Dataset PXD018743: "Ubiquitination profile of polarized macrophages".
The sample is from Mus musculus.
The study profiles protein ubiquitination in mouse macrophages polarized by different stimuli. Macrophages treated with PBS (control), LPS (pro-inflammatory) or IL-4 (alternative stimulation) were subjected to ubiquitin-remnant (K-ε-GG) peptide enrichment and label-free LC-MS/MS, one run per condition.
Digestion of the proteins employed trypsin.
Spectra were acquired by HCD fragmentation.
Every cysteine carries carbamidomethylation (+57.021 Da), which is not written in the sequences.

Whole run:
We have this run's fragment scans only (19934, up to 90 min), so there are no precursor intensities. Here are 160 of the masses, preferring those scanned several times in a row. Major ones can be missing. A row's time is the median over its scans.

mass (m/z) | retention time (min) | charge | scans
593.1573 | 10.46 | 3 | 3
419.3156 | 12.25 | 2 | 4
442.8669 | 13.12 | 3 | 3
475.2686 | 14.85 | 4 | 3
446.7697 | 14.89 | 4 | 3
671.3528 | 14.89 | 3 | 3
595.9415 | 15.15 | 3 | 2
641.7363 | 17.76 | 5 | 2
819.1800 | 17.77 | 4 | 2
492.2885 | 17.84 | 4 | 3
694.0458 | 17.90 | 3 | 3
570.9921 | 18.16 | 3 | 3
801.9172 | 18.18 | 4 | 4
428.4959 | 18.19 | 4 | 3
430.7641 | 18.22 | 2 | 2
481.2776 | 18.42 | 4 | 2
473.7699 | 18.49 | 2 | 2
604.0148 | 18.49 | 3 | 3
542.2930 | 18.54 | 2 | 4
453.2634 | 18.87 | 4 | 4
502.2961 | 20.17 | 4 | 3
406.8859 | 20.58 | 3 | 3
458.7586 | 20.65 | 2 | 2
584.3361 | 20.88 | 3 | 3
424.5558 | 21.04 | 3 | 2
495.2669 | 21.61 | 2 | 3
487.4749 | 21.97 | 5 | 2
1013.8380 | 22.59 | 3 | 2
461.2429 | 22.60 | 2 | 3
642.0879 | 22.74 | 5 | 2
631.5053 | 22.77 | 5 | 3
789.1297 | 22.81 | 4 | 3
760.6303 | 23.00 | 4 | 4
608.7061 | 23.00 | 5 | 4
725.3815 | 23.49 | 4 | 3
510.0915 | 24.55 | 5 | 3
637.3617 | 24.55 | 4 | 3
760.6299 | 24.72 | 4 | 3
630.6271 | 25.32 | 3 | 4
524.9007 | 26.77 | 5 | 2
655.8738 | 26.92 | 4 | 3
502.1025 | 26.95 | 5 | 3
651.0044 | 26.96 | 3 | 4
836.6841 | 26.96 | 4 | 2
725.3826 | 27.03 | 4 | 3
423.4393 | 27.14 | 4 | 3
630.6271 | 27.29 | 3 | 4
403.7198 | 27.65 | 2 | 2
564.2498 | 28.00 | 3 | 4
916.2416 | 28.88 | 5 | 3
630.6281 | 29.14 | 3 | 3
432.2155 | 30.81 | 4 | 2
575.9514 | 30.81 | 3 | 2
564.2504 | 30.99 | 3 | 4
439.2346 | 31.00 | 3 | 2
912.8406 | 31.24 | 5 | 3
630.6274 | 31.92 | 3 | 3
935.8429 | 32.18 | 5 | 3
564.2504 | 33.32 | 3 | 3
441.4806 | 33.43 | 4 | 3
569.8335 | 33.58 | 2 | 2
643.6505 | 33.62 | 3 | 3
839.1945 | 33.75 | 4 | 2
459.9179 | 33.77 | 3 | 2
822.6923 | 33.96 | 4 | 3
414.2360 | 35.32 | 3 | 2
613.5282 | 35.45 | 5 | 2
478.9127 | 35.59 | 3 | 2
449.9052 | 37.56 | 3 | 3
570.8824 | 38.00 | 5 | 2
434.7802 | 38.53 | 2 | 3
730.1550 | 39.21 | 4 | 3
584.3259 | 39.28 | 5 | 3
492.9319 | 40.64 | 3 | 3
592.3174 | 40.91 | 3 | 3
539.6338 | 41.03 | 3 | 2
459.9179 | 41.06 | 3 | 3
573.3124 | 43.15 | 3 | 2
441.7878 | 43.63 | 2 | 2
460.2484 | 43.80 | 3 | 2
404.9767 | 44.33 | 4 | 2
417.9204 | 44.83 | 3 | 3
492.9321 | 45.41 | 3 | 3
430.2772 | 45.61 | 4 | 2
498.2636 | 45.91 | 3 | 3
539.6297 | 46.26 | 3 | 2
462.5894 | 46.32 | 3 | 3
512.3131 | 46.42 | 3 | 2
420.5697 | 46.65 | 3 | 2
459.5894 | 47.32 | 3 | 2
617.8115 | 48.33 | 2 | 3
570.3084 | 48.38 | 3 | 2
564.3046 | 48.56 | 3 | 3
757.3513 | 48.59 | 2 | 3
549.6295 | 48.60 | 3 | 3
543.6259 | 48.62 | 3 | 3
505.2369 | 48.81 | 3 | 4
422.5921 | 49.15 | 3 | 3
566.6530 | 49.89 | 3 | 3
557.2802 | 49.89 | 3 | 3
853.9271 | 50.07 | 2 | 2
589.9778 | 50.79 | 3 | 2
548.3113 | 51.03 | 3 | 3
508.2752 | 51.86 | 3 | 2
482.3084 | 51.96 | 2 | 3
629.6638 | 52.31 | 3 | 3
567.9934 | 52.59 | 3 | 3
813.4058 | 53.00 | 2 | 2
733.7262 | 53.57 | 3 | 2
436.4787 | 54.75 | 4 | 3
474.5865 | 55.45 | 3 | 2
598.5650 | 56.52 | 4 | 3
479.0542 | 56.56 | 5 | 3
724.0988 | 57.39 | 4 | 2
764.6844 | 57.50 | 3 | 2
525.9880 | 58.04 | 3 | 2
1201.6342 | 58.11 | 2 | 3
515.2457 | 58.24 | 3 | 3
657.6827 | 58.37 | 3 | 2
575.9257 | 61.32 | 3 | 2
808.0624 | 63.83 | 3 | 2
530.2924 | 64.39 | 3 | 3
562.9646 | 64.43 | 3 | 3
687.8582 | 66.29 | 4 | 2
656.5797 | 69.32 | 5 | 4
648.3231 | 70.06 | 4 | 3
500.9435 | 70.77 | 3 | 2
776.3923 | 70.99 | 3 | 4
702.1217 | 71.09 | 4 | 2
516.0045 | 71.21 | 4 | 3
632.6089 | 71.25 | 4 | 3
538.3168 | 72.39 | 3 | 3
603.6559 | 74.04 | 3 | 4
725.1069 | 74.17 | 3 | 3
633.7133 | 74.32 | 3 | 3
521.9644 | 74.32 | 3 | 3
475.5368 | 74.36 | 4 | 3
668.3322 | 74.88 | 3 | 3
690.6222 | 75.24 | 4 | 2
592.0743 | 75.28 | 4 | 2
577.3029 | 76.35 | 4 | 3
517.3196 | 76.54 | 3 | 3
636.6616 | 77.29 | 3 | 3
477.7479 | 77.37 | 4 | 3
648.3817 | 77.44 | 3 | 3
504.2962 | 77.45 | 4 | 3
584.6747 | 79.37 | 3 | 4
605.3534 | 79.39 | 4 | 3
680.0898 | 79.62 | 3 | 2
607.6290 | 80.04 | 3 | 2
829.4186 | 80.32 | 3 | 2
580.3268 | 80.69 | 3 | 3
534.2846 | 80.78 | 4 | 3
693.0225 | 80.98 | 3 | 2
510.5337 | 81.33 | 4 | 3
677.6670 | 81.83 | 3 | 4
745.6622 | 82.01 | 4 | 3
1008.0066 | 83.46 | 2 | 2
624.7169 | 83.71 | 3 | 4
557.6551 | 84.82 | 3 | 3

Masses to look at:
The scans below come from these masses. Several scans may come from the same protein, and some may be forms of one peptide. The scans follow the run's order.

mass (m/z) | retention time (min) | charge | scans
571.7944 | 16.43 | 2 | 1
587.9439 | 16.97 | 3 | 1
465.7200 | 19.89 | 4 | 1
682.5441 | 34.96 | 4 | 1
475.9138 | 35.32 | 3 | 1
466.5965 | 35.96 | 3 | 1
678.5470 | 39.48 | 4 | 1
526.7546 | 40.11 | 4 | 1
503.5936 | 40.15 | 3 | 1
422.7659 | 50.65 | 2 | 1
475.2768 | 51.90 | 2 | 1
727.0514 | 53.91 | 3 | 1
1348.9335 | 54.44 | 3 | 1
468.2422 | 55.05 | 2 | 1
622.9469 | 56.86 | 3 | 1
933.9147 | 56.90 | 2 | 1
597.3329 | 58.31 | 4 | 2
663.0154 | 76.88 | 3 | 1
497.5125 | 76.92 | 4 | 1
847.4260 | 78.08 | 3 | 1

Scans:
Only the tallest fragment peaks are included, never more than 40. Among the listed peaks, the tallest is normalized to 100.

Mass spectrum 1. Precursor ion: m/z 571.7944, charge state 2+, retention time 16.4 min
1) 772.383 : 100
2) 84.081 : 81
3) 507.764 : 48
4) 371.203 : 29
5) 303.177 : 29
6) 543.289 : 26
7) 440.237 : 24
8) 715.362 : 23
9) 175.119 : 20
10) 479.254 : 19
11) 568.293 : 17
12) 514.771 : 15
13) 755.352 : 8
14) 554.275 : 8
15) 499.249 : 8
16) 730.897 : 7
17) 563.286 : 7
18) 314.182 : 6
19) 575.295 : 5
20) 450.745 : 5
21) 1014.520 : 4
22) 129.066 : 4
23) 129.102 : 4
Fragment matches: 175.119 (y1+); 303.177 (y2+); 440.237 (y3+); 568.293 (y4+); 715.362 (y5+); 772.383 (y6+); 1014.520 (y7+); 507.764 (y7++); 543.289 (y8++); 129.066 (b2+); 371.203 (b3+); 575.295 (b5+); 755.352 (y6-NH3+); 499.249 (y7-NH3++); 563.286 (precursor-NH3++); 314.182 (internal-AK[GG])
Sequence: GAK[GG]GFQHQR
Confidence: 99%

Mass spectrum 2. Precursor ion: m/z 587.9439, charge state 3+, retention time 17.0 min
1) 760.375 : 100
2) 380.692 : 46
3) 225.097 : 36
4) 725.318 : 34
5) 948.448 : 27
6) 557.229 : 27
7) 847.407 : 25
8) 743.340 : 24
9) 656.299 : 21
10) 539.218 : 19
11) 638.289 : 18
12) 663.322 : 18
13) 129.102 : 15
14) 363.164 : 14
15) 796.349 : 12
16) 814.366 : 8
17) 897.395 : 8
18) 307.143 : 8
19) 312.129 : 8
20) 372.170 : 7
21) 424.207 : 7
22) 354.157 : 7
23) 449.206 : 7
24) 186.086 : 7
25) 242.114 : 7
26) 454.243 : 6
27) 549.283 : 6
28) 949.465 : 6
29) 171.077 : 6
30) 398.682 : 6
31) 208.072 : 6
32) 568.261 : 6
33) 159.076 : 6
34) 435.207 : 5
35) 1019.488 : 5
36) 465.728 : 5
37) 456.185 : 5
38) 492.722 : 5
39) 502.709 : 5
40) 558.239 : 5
Fragment matches: 307.143 (y2+); 549.283 (y3+); 663.322 (y4+); 760.375 (y5+); 380.692 (y5++); 847.407 (y6+); 424.207 (y6++); 948.448 (y7+); 1019.488 (y8+); 225.097 (b2+); 312.129 (b3+); 456.185 (b5+); 557.229 (b6+); 656.299 (b7+); 372.170 (b8++); 814.366 (b9+); 129.102 (y1-H2O+); 465.728 (y7-H2O++); 539.218 (b6-H2O+); 638.289 (b7-H2O+); 725.318 (b8-H2O+); 363.164 (b8-H2O++); 796.349 (b9-H2O+); 398.682 (b9-H2O++); 897.395 (b10-H2O+); 449.206 (b10-H2O++); 492.722 (b11-H2O++); 159.076 (internal-GT); 454.243 (internal-PNK[GG])
Sequence: SHSSGTVSATSPNK[GG]CK
Confidence: 99%

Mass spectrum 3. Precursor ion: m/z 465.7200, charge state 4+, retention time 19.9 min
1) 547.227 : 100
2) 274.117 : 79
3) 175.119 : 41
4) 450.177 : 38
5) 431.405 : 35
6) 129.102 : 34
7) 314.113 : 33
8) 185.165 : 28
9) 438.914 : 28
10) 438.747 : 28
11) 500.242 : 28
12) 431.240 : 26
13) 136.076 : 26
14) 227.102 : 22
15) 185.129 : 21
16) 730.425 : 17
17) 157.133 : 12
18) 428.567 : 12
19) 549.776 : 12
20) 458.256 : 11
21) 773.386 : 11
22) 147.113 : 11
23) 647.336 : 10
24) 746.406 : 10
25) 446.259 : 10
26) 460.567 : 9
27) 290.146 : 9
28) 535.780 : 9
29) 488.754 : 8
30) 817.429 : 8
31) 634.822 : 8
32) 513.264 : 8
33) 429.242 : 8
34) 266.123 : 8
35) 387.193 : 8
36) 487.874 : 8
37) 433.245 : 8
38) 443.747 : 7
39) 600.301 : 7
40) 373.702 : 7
Fragment matches: 175.119 (y1+); 290.146 (y2+); 450.177 (y3+); 547.227 (y4+); 274.117 (y4++); 266.123 (b2+); 773.386 (b5+); 387.193 (b5++); 500.242 (b7++); 549.776 (b8++); 600.301 (b9++); 227.102 (internal-PE)
Sequence: HQHK[GG]QPEVTNPCDR
Confidence: 99%

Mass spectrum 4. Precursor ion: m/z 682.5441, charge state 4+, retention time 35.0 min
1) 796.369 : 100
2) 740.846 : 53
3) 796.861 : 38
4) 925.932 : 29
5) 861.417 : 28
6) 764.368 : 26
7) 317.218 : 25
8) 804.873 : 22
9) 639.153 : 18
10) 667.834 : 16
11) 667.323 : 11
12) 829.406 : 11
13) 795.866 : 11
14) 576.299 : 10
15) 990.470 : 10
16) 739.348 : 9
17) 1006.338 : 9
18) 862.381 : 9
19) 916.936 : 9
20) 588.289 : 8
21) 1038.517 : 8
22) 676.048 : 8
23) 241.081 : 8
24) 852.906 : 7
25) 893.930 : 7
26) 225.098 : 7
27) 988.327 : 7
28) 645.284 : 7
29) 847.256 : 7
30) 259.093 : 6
Fragment matches: 317.218 (y3+); 576.299 (y6+); 739.348 (y7+); 796.369 (y8+); 1038.517 (y9+); 588.289 (y10++); 667.323 (y12++); 740.846 (y13++); 804.873 (y14++); 861.417 (y15++); 925.932 (y16++); 990.470 (y17++); 862.381 (y22+++); 1006.338 (b9+); 795.866 (y14-H2O++); 852.906 (y15-NH3++); 893.930 (y16-CH4SO++); 916.936 (y16-H2O++); 988.327 (b9-H2O+); 241.081 (internal-EE-H2O); 259.093 (internal-EE)
Sequence: AASCDNEEEIQM[Oxidation]GTHK[GG]GYGSDGLK
Confidence: 99%

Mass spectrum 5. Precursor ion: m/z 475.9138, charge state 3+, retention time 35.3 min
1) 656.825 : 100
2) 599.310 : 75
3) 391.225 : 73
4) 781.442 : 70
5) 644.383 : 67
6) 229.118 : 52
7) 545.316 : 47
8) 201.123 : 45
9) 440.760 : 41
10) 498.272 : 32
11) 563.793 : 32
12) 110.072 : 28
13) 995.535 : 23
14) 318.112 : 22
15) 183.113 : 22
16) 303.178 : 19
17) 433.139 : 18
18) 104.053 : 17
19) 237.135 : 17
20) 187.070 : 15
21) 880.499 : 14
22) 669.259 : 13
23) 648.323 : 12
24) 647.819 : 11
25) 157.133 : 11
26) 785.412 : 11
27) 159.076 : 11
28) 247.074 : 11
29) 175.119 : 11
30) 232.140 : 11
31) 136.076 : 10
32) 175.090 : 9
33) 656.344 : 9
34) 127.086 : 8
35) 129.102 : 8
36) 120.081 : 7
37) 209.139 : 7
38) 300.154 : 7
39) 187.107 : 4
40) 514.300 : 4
Fragment matches: 175.119 (y1+); 232.140 (y2+); 303.178 (y3+); 545.316 (y4+); 644.383 (y5+); 781.442 (y6+); 391.225 (y6++); 440.760 (y7++); 995.535 (y8+); 498.272 (y8++); 563.793 (y9++); 599.310 (y10++); 656.825 (y11++); 229.118 (b2+); 300.154 (b3+); 647.819 (y11-H2O++); 201.123 (a2+); 159.076 (internal-DA-CO); 187.070 (internal-DA); 209.139 (internal-VH-CO); 237.135 (internal-VH); 247.074 (internal-MD); 318.112 (internal-DAM); 433.139 (internal-DAMD); 104.053 (imm. M); 110.072 (imm. H); 648.323 (y11-H2O++ isotope)
Sequence: IDAMDVHVK[GG]AGR
Confidence: 99%

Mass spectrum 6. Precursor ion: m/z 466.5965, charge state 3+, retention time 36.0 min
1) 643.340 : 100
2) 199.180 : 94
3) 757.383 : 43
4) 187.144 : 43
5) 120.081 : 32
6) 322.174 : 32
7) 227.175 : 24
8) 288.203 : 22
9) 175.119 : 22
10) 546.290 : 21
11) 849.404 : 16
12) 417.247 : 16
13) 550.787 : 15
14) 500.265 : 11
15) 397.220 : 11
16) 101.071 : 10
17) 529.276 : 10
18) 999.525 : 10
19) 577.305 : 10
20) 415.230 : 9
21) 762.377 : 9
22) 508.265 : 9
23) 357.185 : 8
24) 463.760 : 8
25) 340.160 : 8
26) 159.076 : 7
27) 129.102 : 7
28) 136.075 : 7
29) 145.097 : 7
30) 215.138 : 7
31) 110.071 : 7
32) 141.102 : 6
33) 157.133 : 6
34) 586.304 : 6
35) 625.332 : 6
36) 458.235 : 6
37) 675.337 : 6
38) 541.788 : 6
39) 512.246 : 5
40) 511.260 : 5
Fragment matches: 175.119 (y1+); 288.203 (y2+); 417.247 (y3+); 546.290 (y4+); 643.340 (y5+); 322.174 (y5++); 757.383 (y6+); 999.525 (y7+); 500.265 (y7++); 550.787 (y8++); 586.304 (y9++); 227.175 (b2+); 625.332 (y5-H2O+); 577.305 (y9-H2O++); 199.180 (a2+); 357.185 (internal-K[GG]N); 397.220 (internal-ATK[GG]-H2O); 415.230 (internal-ATK[GG]); 458.235 (internal-TK[GG]N); 529.276 (internal-ATK[GG]N)
Sequence: LIATK[GG]NPEEIR
Confidence: 99%

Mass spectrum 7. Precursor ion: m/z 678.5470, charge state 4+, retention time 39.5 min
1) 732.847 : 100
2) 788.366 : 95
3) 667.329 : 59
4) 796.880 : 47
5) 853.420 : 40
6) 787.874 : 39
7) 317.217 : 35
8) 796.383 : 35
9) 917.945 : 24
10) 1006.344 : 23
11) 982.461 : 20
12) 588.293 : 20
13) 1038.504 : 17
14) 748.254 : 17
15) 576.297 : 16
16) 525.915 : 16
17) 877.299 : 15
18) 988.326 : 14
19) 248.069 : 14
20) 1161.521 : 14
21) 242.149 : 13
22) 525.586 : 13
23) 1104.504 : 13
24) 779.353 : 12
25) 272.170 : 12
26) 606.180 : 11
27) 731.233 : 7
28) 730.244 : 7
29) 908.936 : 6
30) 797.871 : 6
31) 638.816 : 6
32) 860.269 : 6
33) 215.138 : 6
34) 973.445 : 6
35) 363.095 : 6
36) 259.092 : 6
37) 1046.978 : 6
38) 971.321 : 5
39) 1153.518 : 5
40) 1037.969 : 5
Compared with scan 4, this peptide measures about 15.99 Da lighter. Shared peaks include that scan's b9+, y3+, y6+, y8+, y9+, y10++ and y12++. Moved by the same mass, divided by the ion's charge: that scan's y13++ to 732.847, y14++ to 796.880, y15++ to 853.420, y16++ to 917.945, y17++ to 982.461.
Fragment matches: 317.217 (y3+); 576.297 (y6+); 796.383 (y8+); 1038.504 (y9+); 588.293 (y10++); 638.816 (y11++); 667.329 (y12++); 732.847 (y13++); 796.880 (y14++); 853.420 (y15++); 917.945 (y16++); 982.461 (y17++); 1046.978 (y18++); 1161.521 (y20++); 748.254 (b7+); 877.299 (b8+); 1006.344 (b9+); 779.353 (y8-NH3+); 787.874 (y14-H2O++); 788.366 (y14-NH3++); 908.936 (y16-H2O++); 973.445 (y17-H2O++); 1037.969 (y18-H2O++); 730.244 (b7-H2O+); 731.233 (b7-NH3+); 860.269 (b8-NH3+); 988.326 (b9-H2O+); 242.149 (internal-IQ); 248.069 (internal-SC); 259.092 (internal-EE); 363.095 (internal-SCD)
Sequence: AASCDNEEEIQMGTHK[GG]GYGSDGLK
Confidence: 99%

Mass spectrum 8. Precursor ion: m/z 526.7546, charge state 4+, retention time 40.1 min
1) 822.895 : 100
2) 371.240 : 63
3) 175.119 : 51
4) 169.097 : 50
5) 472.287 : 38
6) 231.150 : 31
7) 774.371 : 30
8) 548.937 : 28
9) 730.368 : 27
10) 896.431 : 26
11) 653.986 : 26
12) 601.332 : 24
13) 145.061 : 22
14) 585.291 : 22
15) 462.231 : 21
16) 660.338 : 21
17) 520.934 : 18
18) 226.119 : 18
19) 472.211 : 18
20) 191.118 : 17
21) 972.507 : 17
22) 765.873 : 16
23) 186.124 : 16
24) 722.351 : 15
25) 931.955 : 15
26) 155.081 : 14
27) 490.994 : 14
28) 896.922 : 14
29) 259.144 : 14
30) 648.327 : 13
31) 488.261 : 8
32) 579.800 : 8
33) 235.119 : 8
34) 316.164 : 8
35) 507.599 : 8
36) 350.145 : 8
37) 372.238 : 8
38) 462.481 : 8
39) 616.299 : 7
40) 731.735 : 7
Fragment matches: 175.119 (y1+); 371.240 (y3+); 186.124 (y3++); 472.287 (y4+); 601.332 (y5+); 730.368 (y6+); 972.507 (y7+); 579.800 (y8++); 648.327 (y9++); 774.371 (y11++); 822.895 (y12++); 548.937 (y12+++); 896.431 (y13++); 931.955 (y14++); 653.986 (y15+++); 145.061 (b2+); 155.081 (internal-GP); 169.097 (internal-PA); 226.119 (internal-GPA); 235.119 (internal-PH); 316.164 (internal-PAF); 350.145 (internal-PHD)
Sequence: SGPAFPHDHWK[GG]EETPVR
Confidence: 99%

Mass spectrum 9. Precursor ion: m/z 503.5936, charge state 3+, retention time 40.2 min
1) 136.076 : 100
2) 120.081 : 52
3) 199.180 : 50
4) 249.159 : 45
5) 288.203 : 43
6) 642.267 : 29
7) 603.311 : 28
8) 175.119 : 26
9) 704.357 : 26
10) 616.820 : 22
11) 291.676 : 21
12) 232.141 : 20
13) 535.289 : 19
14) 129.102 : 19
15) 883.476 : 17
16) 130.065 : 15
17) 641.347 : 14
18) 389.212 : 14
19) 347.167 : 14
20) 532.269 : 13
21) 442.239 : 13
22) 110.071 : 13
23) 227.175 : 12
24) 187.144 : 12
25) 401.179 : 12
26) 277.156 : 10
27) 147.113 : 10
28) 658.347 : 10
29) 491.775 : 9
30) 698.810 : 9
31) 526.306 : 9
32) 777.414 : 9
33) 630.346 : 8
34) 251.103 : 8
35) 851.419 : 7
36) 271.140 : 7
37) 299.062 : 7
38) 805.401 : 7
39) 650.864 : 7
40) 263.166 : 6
Fragment matches: 175.119 (y1+); 288.203 (y2+); 532.269 (y4+); 603.311 (y5+); 704.357 (y6+); 851.419 (y7+); 347.167 (y9+++); 658.347 (b5+); 805.401 (b6+); 630.346 (a5+); 777.414 (a6+); 120.081 (imm. F)
Sequence: RAK[GG]GMFTAEDLR
Confidence: 99%

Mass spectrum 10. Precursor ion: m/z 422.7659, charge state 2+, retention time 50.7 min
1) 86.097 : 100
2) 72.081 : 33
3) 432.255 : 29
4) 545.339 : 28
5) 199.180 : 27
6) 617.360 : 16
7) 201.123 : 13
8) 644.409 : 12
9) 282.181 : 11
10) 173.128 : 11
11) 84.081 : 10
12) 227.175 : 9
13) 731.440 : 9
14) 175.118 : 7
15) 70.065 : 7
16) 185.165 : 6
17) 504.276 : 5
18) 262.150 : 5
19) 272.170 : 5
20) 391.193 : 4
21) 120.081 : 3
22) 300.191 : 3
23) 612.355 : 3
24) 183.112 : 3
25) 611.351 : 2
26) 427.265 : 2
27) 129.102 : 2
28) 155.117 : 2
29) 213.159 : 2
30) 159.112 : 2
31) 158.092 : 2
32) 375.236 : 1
Fragment matches: 175.118 (y1+); 375.236 (y3+); 432.255 (y4+); 545.339 (y5+); 644.409 (y6+); 731.440 (y7+); 201.123 (b2+); 300.191 (b3+); 158.092 (y1-NH3+); 183.112 (b2-H2O+); 282.181 (b3-H2O+); 173.128 (a2+); 185.165 (internal-VI-CO); 213.159 (internal-VI); 72.081 (imm. V); 86.097 (imm. L/I)
Sequence: LSVIGSIR
Confidence: 95%

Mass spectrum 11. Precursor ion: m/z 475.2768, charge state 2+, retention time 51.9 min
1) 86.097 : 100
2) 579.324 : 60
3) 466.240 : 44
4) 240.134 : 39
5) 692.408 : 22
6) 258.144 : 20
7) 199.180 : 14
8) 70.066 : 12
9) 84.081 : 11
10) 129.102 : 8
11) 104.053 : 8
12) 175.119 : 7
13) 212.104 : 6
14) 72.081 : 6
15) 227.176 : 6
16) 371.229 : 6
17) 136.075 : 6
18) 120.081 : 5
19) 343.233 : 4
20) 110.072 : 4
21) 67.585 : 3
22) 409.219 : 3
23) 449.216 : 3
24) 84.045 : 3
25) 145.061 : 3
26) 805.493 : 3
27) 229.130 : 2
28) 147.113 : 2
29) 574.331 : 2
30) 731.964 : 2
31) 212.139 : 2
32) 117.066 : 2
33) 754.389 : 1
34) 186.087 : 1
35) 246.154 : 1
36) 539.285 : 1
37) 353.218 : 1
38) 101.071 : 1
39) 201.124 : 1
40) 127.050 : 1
Fragment matches: nothing assigned
Sequence: unassigned

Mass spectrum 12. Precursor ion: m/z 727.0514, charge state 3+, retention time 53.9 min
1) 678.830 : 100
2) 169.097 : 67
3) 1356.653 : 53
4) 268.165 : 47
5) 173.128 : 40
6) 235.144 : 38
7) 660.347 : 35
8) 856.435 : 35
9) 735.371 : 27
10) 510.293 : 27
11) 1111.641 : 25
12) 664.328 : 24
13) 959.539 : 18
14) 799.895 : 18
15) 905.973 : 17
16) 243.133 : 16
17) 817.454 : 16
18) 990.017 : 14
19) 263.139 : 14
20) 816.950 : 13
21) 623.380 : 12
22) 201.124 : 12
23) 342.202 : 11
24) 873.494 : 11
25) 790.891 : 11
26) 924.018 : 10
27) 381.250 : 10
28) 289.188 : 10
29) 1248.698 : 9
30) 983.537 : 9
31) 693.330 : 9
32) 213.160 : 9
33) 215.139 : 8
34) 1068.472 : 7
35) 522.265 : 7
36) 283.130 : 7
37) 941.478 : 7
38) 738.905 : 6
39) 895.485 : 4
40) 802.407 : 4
Fragment matches: 289.188 (y3+); 664.328 (y6+); 1356.653 (y11+); 678.830 (y11++); 735.371 (y12++); 799.895 (y13++); 856.435 (y14++); 905.973 (y15++); 941.478 (y16++); 990.017 (y17++); 660.347 (y17+++); 201.124 (b2+); 790.891 (y13-H2O++); 173.128 (a2+); 169.097 (internal-PA); 213.160 (internal-VL); 215.139 (internal-LE-CO); 243.133 (internal-LE); 268.165 (internal-PAV); 342.202 (internal-VLE); 381.250 (internal-IPAV); 510.293 (internal-PAVLE); 623.380 (internal-PAVLEI); 693.330 (internal-PSK[GG]EH)
Sequence: SIPAVLEIPSK[GG]EHPYDAAK
Confidence: 98%

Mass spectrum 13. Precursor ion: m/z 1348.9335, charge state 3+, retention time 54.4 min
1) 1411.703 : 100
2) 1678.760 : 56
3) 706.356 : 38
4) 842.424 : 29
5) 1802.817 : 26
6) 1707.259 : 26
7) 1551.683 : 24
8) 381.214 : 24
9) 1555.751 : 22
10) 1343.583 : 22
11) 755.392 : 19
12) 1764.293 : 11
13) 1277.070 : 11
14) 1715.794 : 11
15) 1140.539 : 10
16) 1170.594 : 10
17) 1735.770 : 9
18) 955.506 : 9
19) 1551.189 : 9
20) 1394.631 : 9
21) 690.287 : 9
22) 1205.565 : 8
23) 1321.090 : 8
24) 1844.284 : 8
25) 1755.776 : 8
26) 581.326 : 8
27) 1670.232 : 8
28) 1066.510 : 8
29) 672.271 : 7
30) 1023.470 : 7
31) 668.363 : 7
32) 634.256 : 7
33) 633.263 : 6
Fragment matches: 381.214 (y3+); 581.326 (y5+); 668.363 (y6+); 755.392 (y7+); 842.424 (y8+); 955.506 (y9+); 1170.594 (y11+); 1411.703 (y14+); 706.356 (y14++); 1555.751 (y16+); 1715.794 (y17+); 1802.817 (y18+); 1066.510 (y20++); 633.263 (b7+); 690.287 (b8+); 672.271 (b8-H2O+)
Sequence: ASLSCGGGPGTGQEFSGSEFSK[GG]SCGSPGSSQLSSSSLYAK
Confidence: 90%

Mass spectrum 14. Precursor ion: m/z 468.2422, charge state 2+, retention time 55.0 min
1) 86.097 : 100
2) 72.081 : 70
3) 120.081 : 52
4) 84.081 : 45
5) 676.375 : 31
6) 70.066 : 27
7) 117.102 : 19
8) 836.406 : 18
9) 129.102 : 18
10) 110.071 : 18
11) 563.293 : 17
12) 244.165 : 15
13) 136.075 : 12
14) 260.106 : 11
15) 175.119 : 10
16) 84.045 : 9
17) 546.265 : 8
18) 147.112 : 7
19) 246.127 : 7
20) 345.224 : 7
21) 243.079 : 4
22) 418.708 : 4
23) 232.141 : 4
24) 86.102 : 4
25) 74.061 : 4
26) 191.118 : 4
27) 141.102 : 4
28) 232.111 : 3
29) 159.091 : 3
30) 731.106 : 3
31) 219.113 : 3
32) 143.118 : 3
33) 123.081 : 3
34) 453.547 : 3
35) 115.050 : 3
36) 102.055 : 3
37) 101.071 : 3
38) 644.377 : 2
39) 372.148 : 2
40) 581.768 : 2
Fragment matches: 175.119 (y1+); 232.141 (y2+); 345.224 (y3+); 563.293 (y4+); 676.375 (y5+); 836.406 (y6+); 418.708 (y6++); 260.106 (b2+); 546.265 (y4-NH3+); 232.111 (a2+); 72.081 (imm. V); 86.097 (imm. L/I); 159.091 (imm. W)
Sequence: VCLW[Dioxidation]IGR
Confidence: 90%

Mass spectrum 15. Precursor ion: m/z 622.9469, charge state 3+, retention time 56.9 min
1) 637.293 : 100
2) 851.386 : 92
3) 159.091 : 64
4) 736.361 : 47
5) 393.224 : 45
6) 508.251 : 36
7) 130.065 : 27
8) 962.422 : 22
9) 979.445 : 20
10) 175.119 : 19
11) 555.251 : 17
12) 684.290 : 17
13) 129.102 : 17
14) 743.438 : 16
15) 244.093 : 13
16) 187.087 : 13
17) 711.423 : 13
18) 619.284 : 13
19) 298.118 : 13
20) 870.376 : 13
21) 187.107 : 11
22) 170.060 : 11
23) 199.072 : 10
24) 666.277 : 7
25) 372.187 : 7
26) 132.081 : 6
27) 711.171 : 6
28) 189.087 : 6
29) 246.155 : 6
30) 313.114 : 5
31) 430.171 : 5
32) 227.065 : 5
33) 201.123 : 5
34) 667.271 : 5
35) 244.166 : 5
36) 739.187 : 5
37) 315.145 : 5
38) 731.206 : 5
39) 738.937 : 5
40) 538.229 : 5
Fragment matches: 175.119 (y1+); 246.155 (y2+); 393.224 (y3+); 508.251 (y4+); 637.293 (y5+); 736.361 (y6+); 851.386 (y7+); 979.445 (y8+); 619.284 (y5-H2O+); 962.422 (y8-NH3+); 199.072 (b2-H2O+); 313.114 (b3-H2O+); 555.251 (b4-H2O+); 684.290 (b5-H2O+); 870.376 (b6-H2O+); 189.087 (a2+); 244.093 (internal-QD); 315.145 (internal-WQ); 372.187 (internal-K[GG]E); 430.171 (internal-WQD); 159.091 (imm. W)
Sequence: ESNK[GG]EWQDVEDFAR
Confidence: 99%

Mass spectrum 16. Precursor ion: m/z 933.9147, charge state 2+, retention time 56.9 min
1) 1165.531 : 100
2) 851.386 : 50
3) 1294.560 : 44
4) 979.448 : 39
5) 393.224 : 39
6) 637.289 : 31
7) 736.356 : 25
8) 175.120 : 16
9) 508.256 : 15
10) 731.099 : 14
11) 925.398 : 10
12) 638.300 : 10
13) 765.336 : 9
The same neutral mass as scan 15, at another charge and at about the same time. The peaks in common include that scan's y1+, y3+, y4+, y5+, y6+, y7+ and y8+.
Fragment matches: 175.120 (y1+); 393.224 (y3+); 508.256 (y4+); 637.289 (y5+); 736.356 (y6+); 851.386 (y7+); 979.448 (y8+); 1165.531 (y9+); 1294.560 (y10+); 925.398 (precursor-NH3++)
Sequence: ESNK[GG]EWQDVEDFAR
Confidence: 99%

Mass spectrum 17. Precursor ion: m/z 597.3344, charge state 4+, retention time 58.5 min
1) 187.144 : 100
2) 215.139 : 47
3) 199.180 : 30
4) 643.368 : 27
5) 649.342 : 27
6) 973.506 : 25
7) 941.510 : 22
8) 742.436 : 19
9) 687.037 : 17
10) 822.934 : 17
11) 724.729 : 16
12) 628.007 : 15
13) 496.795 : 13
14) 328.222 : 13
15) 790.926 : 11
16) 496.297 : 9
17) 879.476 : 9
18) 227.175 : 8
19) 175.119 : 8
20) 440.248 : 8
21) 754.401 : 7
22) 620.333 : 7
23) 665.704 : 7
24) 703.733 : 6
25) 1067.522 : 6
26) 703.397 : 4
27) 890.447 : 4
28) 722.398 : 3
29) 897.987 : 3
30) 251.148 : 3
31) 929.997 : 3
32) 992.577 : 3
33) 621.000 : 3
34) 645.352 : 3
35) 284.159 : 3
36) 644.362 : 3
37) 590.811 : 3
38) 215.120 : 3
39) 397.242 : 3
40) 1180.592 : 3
Fragment matches: 175.119 (y1+); 496.297 (y4+); 643.368 (y5+); 742.436 (y6+); 440.248 (y7++); 992.577 (y8+); 496.795 (y8++); 754.401 (y12++); 879.476 (y14++); 929.997 (y15++); 620.333 (y15+++); 973.506 (y16++); 649.342 (y16+++); 687.037 (y17+++); 724.729 (y18+++); 215.139 (b2+); 328.222 (b3+); 722.398 (y12-CH4SO++); 941.510 (y16-CH4SO++); 187.144 (a2+); 199.180 (internal-LL-CO); 227.175 (internal-LL); 251.148 (internal-LH)
Sequence: TLLISTLHRPM[Oxidation]DLHVFHALR
Confidence: 99%

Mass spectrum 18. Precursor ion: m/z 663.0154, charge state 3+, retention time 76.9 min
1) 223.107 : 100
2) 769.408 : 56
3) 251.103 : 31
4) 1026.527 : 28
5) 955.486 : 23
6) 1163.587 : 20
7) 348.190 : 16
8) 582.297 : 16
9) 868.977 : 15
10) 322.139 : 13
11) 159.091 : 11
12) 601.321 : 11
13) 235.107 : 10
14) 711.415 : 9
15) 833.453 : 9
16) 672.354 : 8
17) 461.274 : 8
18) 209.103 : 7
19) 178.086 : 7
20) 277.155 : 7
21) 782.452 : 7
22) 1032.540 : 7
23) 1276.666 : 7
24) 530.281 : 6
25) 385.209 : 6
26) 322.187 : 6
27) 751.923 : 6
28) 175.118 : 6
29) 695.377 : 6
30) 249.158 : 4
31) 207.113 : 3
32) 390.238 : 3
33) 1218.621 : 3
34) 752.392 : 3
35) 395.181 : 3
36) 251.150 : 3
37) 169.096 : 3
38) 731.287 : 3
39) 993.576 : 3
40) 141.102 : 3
Fragment matches: 175.118 (y1+); 530.281 (y4+); 601.321 (y5+); 672.354 (y6+); 769.408 (y7+); 385.209 (y7++); 955.486 (y8+); 1026.527 (y9+); 1163.587 (y10+); 582.297 (y10++); 1276.666 (y11+); 695.377 (y12++); 751.923 (y13++); 833.453 (y14++); 868.977 (y15++); 251.103 (b2+); 322.139 (b3+); 1032.540 (b9+); 1218.621 (b10+); 752.392 (y7-NH3+); 223.107 (a2+); 141.102 (internal-PA-CO); 169.096 (internal-PA); 207.113 (internal-YA-CO); 209.103 (internal-HA); 235.107 (internal-YA); 249.158 (internal-YL-CO); 251.150 (internal-LH); 277.155 (internal-YL); 322.187 (internal-LHA); 348.190 (internal-AYL); 390.238 (internal-YLL); 395.181 (internal-HAW); 461.274 (internal-AYLL); 159.091 (imm. W)
Sequence: SYAYLLLHAWPAAFHAR
Confidence: 99%

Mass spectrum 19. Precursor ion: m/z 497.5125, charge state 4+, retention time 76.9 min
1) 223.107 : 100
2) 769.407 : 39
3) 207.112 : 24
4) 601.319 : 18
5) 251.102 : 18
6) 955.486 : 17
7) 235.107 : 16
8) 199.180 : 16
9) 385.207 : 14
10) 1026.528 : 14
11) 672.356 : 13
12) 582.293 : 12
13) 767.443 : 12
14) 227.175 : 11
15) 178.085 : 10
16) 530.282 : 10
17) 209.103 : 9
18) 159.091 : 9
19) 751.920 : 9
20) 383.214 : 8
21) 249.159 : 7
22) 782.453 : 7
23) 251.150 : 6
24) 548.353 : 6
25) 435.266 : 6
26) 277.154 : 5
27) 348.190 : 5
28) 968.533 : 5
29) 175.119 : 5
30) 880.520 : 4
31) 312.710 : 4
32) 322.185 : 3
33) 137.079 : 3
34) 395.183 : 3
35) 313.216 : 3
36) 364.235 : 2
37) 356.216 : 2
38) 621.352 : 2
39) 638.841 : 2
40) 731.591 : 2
The same neutral mass as scan 18, at another charge and at about the same time. The peaks in common include scan 18's y5+, y6+, y7+, y7++, y8+, y9+, y10++ and y13++.
Fragment matches: 175.119 (y1+); 383.214 (y3+); 530.282 (y4+); 601.319 (y5+); 672.356 (y6+); 769.407 (y7+); 385.207 (y7++); 955.486 (y8+); 1026.528 (y9+); 582.293 (y10++); 638.841 (y11++); 751.920 (y13++); 251.102 (b2+); 223.107 (a2+); 199.180 (internal-LL-CO); 207.112 (internal-YA-CO); 209.103 (internal-HA); 227.175 (internal-LL); 235.107 (internal-YA); 249.159 (internal-YL-CO); 251.150 (internal-LH); 277.154 (internal-YL); 322.185 (internal-LHA); 348.190 (internal-AYL); 364.235 (internal-LLH); 395.183 (internal-HAW); 159.091 (imm. W)
Sequence: SYAYLLLHAWPAAFHAR
Confidence: 99%

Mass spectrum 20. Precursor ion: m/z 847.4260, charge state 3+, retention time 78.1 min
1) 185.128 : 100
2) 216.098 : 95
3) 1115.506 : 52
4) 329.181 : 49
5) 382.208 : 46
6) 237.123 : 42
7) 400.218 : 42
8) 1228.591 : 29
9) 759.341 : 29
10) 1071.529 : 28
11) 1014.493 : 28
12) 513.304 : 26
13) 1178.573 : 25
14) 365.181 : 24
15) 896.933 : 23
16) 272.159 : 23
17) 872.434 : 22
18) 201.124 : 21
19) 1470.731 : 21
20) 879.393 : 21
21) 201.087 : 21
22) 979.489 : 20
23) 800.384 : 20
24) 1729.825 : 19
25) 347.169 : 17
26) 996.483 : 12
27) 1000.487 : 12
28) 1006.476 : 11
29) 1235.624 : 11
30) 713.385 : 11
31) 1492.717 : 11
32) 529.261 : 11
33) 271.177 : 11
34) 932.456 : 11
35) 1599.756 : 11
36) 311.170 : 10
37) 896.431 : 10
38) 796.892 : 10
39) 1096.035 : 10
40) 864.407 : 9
Fragment matches: 1014.493 (y15++); 201.087 (b2+); 400.218 (b4+); 513.304 (b5+); 896.431 (b14++); 271.177 (y2-NH3+); 382.208 (b4-H2O+)
Sequence: EAAKIHNHM[Oxidation]PEM[Oxidation]QK[GG]FSARIR
Confidence: 55%

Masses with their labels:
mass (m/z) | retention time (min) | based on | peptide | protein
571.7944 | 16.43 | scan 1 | GAK[GG]GFQHQR | Lrp1
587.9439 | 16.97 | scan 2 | SHSSGTVSATSPNK[GG]CK | Hbp1
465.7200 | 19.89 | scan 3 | HQHK[GG]QPEVTNPCDR | Lrp1
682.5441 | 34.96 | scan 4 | AASCDNEEEIQM[Oxidation]GTHK[GG]GYGSDGLK | Hbp1
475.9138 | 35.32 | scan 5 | IDAMDVHVK[GG]AGR | Lrp1
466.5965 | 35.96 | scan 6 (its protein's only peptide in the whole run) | LIATK[GG]NPEEIR | Tent5c (rests on one peptide)
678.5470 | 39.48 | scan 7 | AASCDNEEEIQMGTHK[GG]GYGSDGLK | Hbp1
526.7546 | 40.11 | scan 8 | SGPAFPHDHWK[GG]EETPVR | Hbp1
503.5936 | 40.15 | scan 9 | RAK[GG]GMFTAEDLR | Atp6v1f
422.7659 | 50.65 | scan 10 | LSVIGSIR | Lrp1
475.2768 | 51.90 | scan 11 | unknown | -
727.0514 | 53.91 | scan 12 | SIPAVLEIPSK[GG]EHPYDAAK | Atp6v1f
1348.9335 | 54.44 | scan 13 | ASLSCGGGPGTGQEFSGSEFSK[GG]SCGSPGSSQLSSSSLYAK | Hbp1
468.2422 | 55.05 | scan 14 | VCLW[Dioxidation]IGR | Lrp1
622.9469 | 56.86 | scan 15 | ESNK[GG]EWQDVEDFAR | Hbp1
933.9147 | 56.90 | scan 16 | ESNK[GG]EWQDVEDFAR | Hbp1
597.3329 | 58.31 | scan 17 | TLLISTLHRPM[Oxidation]DLHVFHALR | Lrp1
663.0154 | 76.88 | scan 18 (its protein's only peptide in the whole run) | SYAYLLLHAWPAAFHAR | Alg9 (rests on one peptide)
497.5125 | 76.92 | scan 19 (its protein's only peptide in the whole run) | SYAYLLLHAWPAAFHAR | Alg9 (rests on one peptide)
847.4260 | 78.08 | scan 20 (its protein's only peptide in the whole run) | EAAKIHNHM[Oxidation]PEM[Oxidation]QK[GG]FSARIR (uncertain) | Oxa1l, if the peptide is right (rests on one peptide)

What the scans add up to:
- Scans 1, 3, 5, 10, 14 and 17: 6 peptides of Prolow-density lipoprotein receptor-related protein 1 (Lrp1, Q91ZX7). These scans cover residues 3267-3286, 3709-3715, 3903-3914, 4067-4074, 4141-4154 and 4451-4459 of its 4545 residues.
- Scans 2, 4, 7, 8, 13, 15 and 16: 5 peptides of HMG box-containing protein 1 (Hbp1, Q8R316). These scans cover residues 161-177, 226-263, 379-418 and 422-437 of its 516 residues.
- Scans 9 and 12: 2 peptides of V-type proton ATPase subunit F (Atp6v1f, Q9D1K2). These scans cover residues 84-102 and 108-119 of its 119 residues.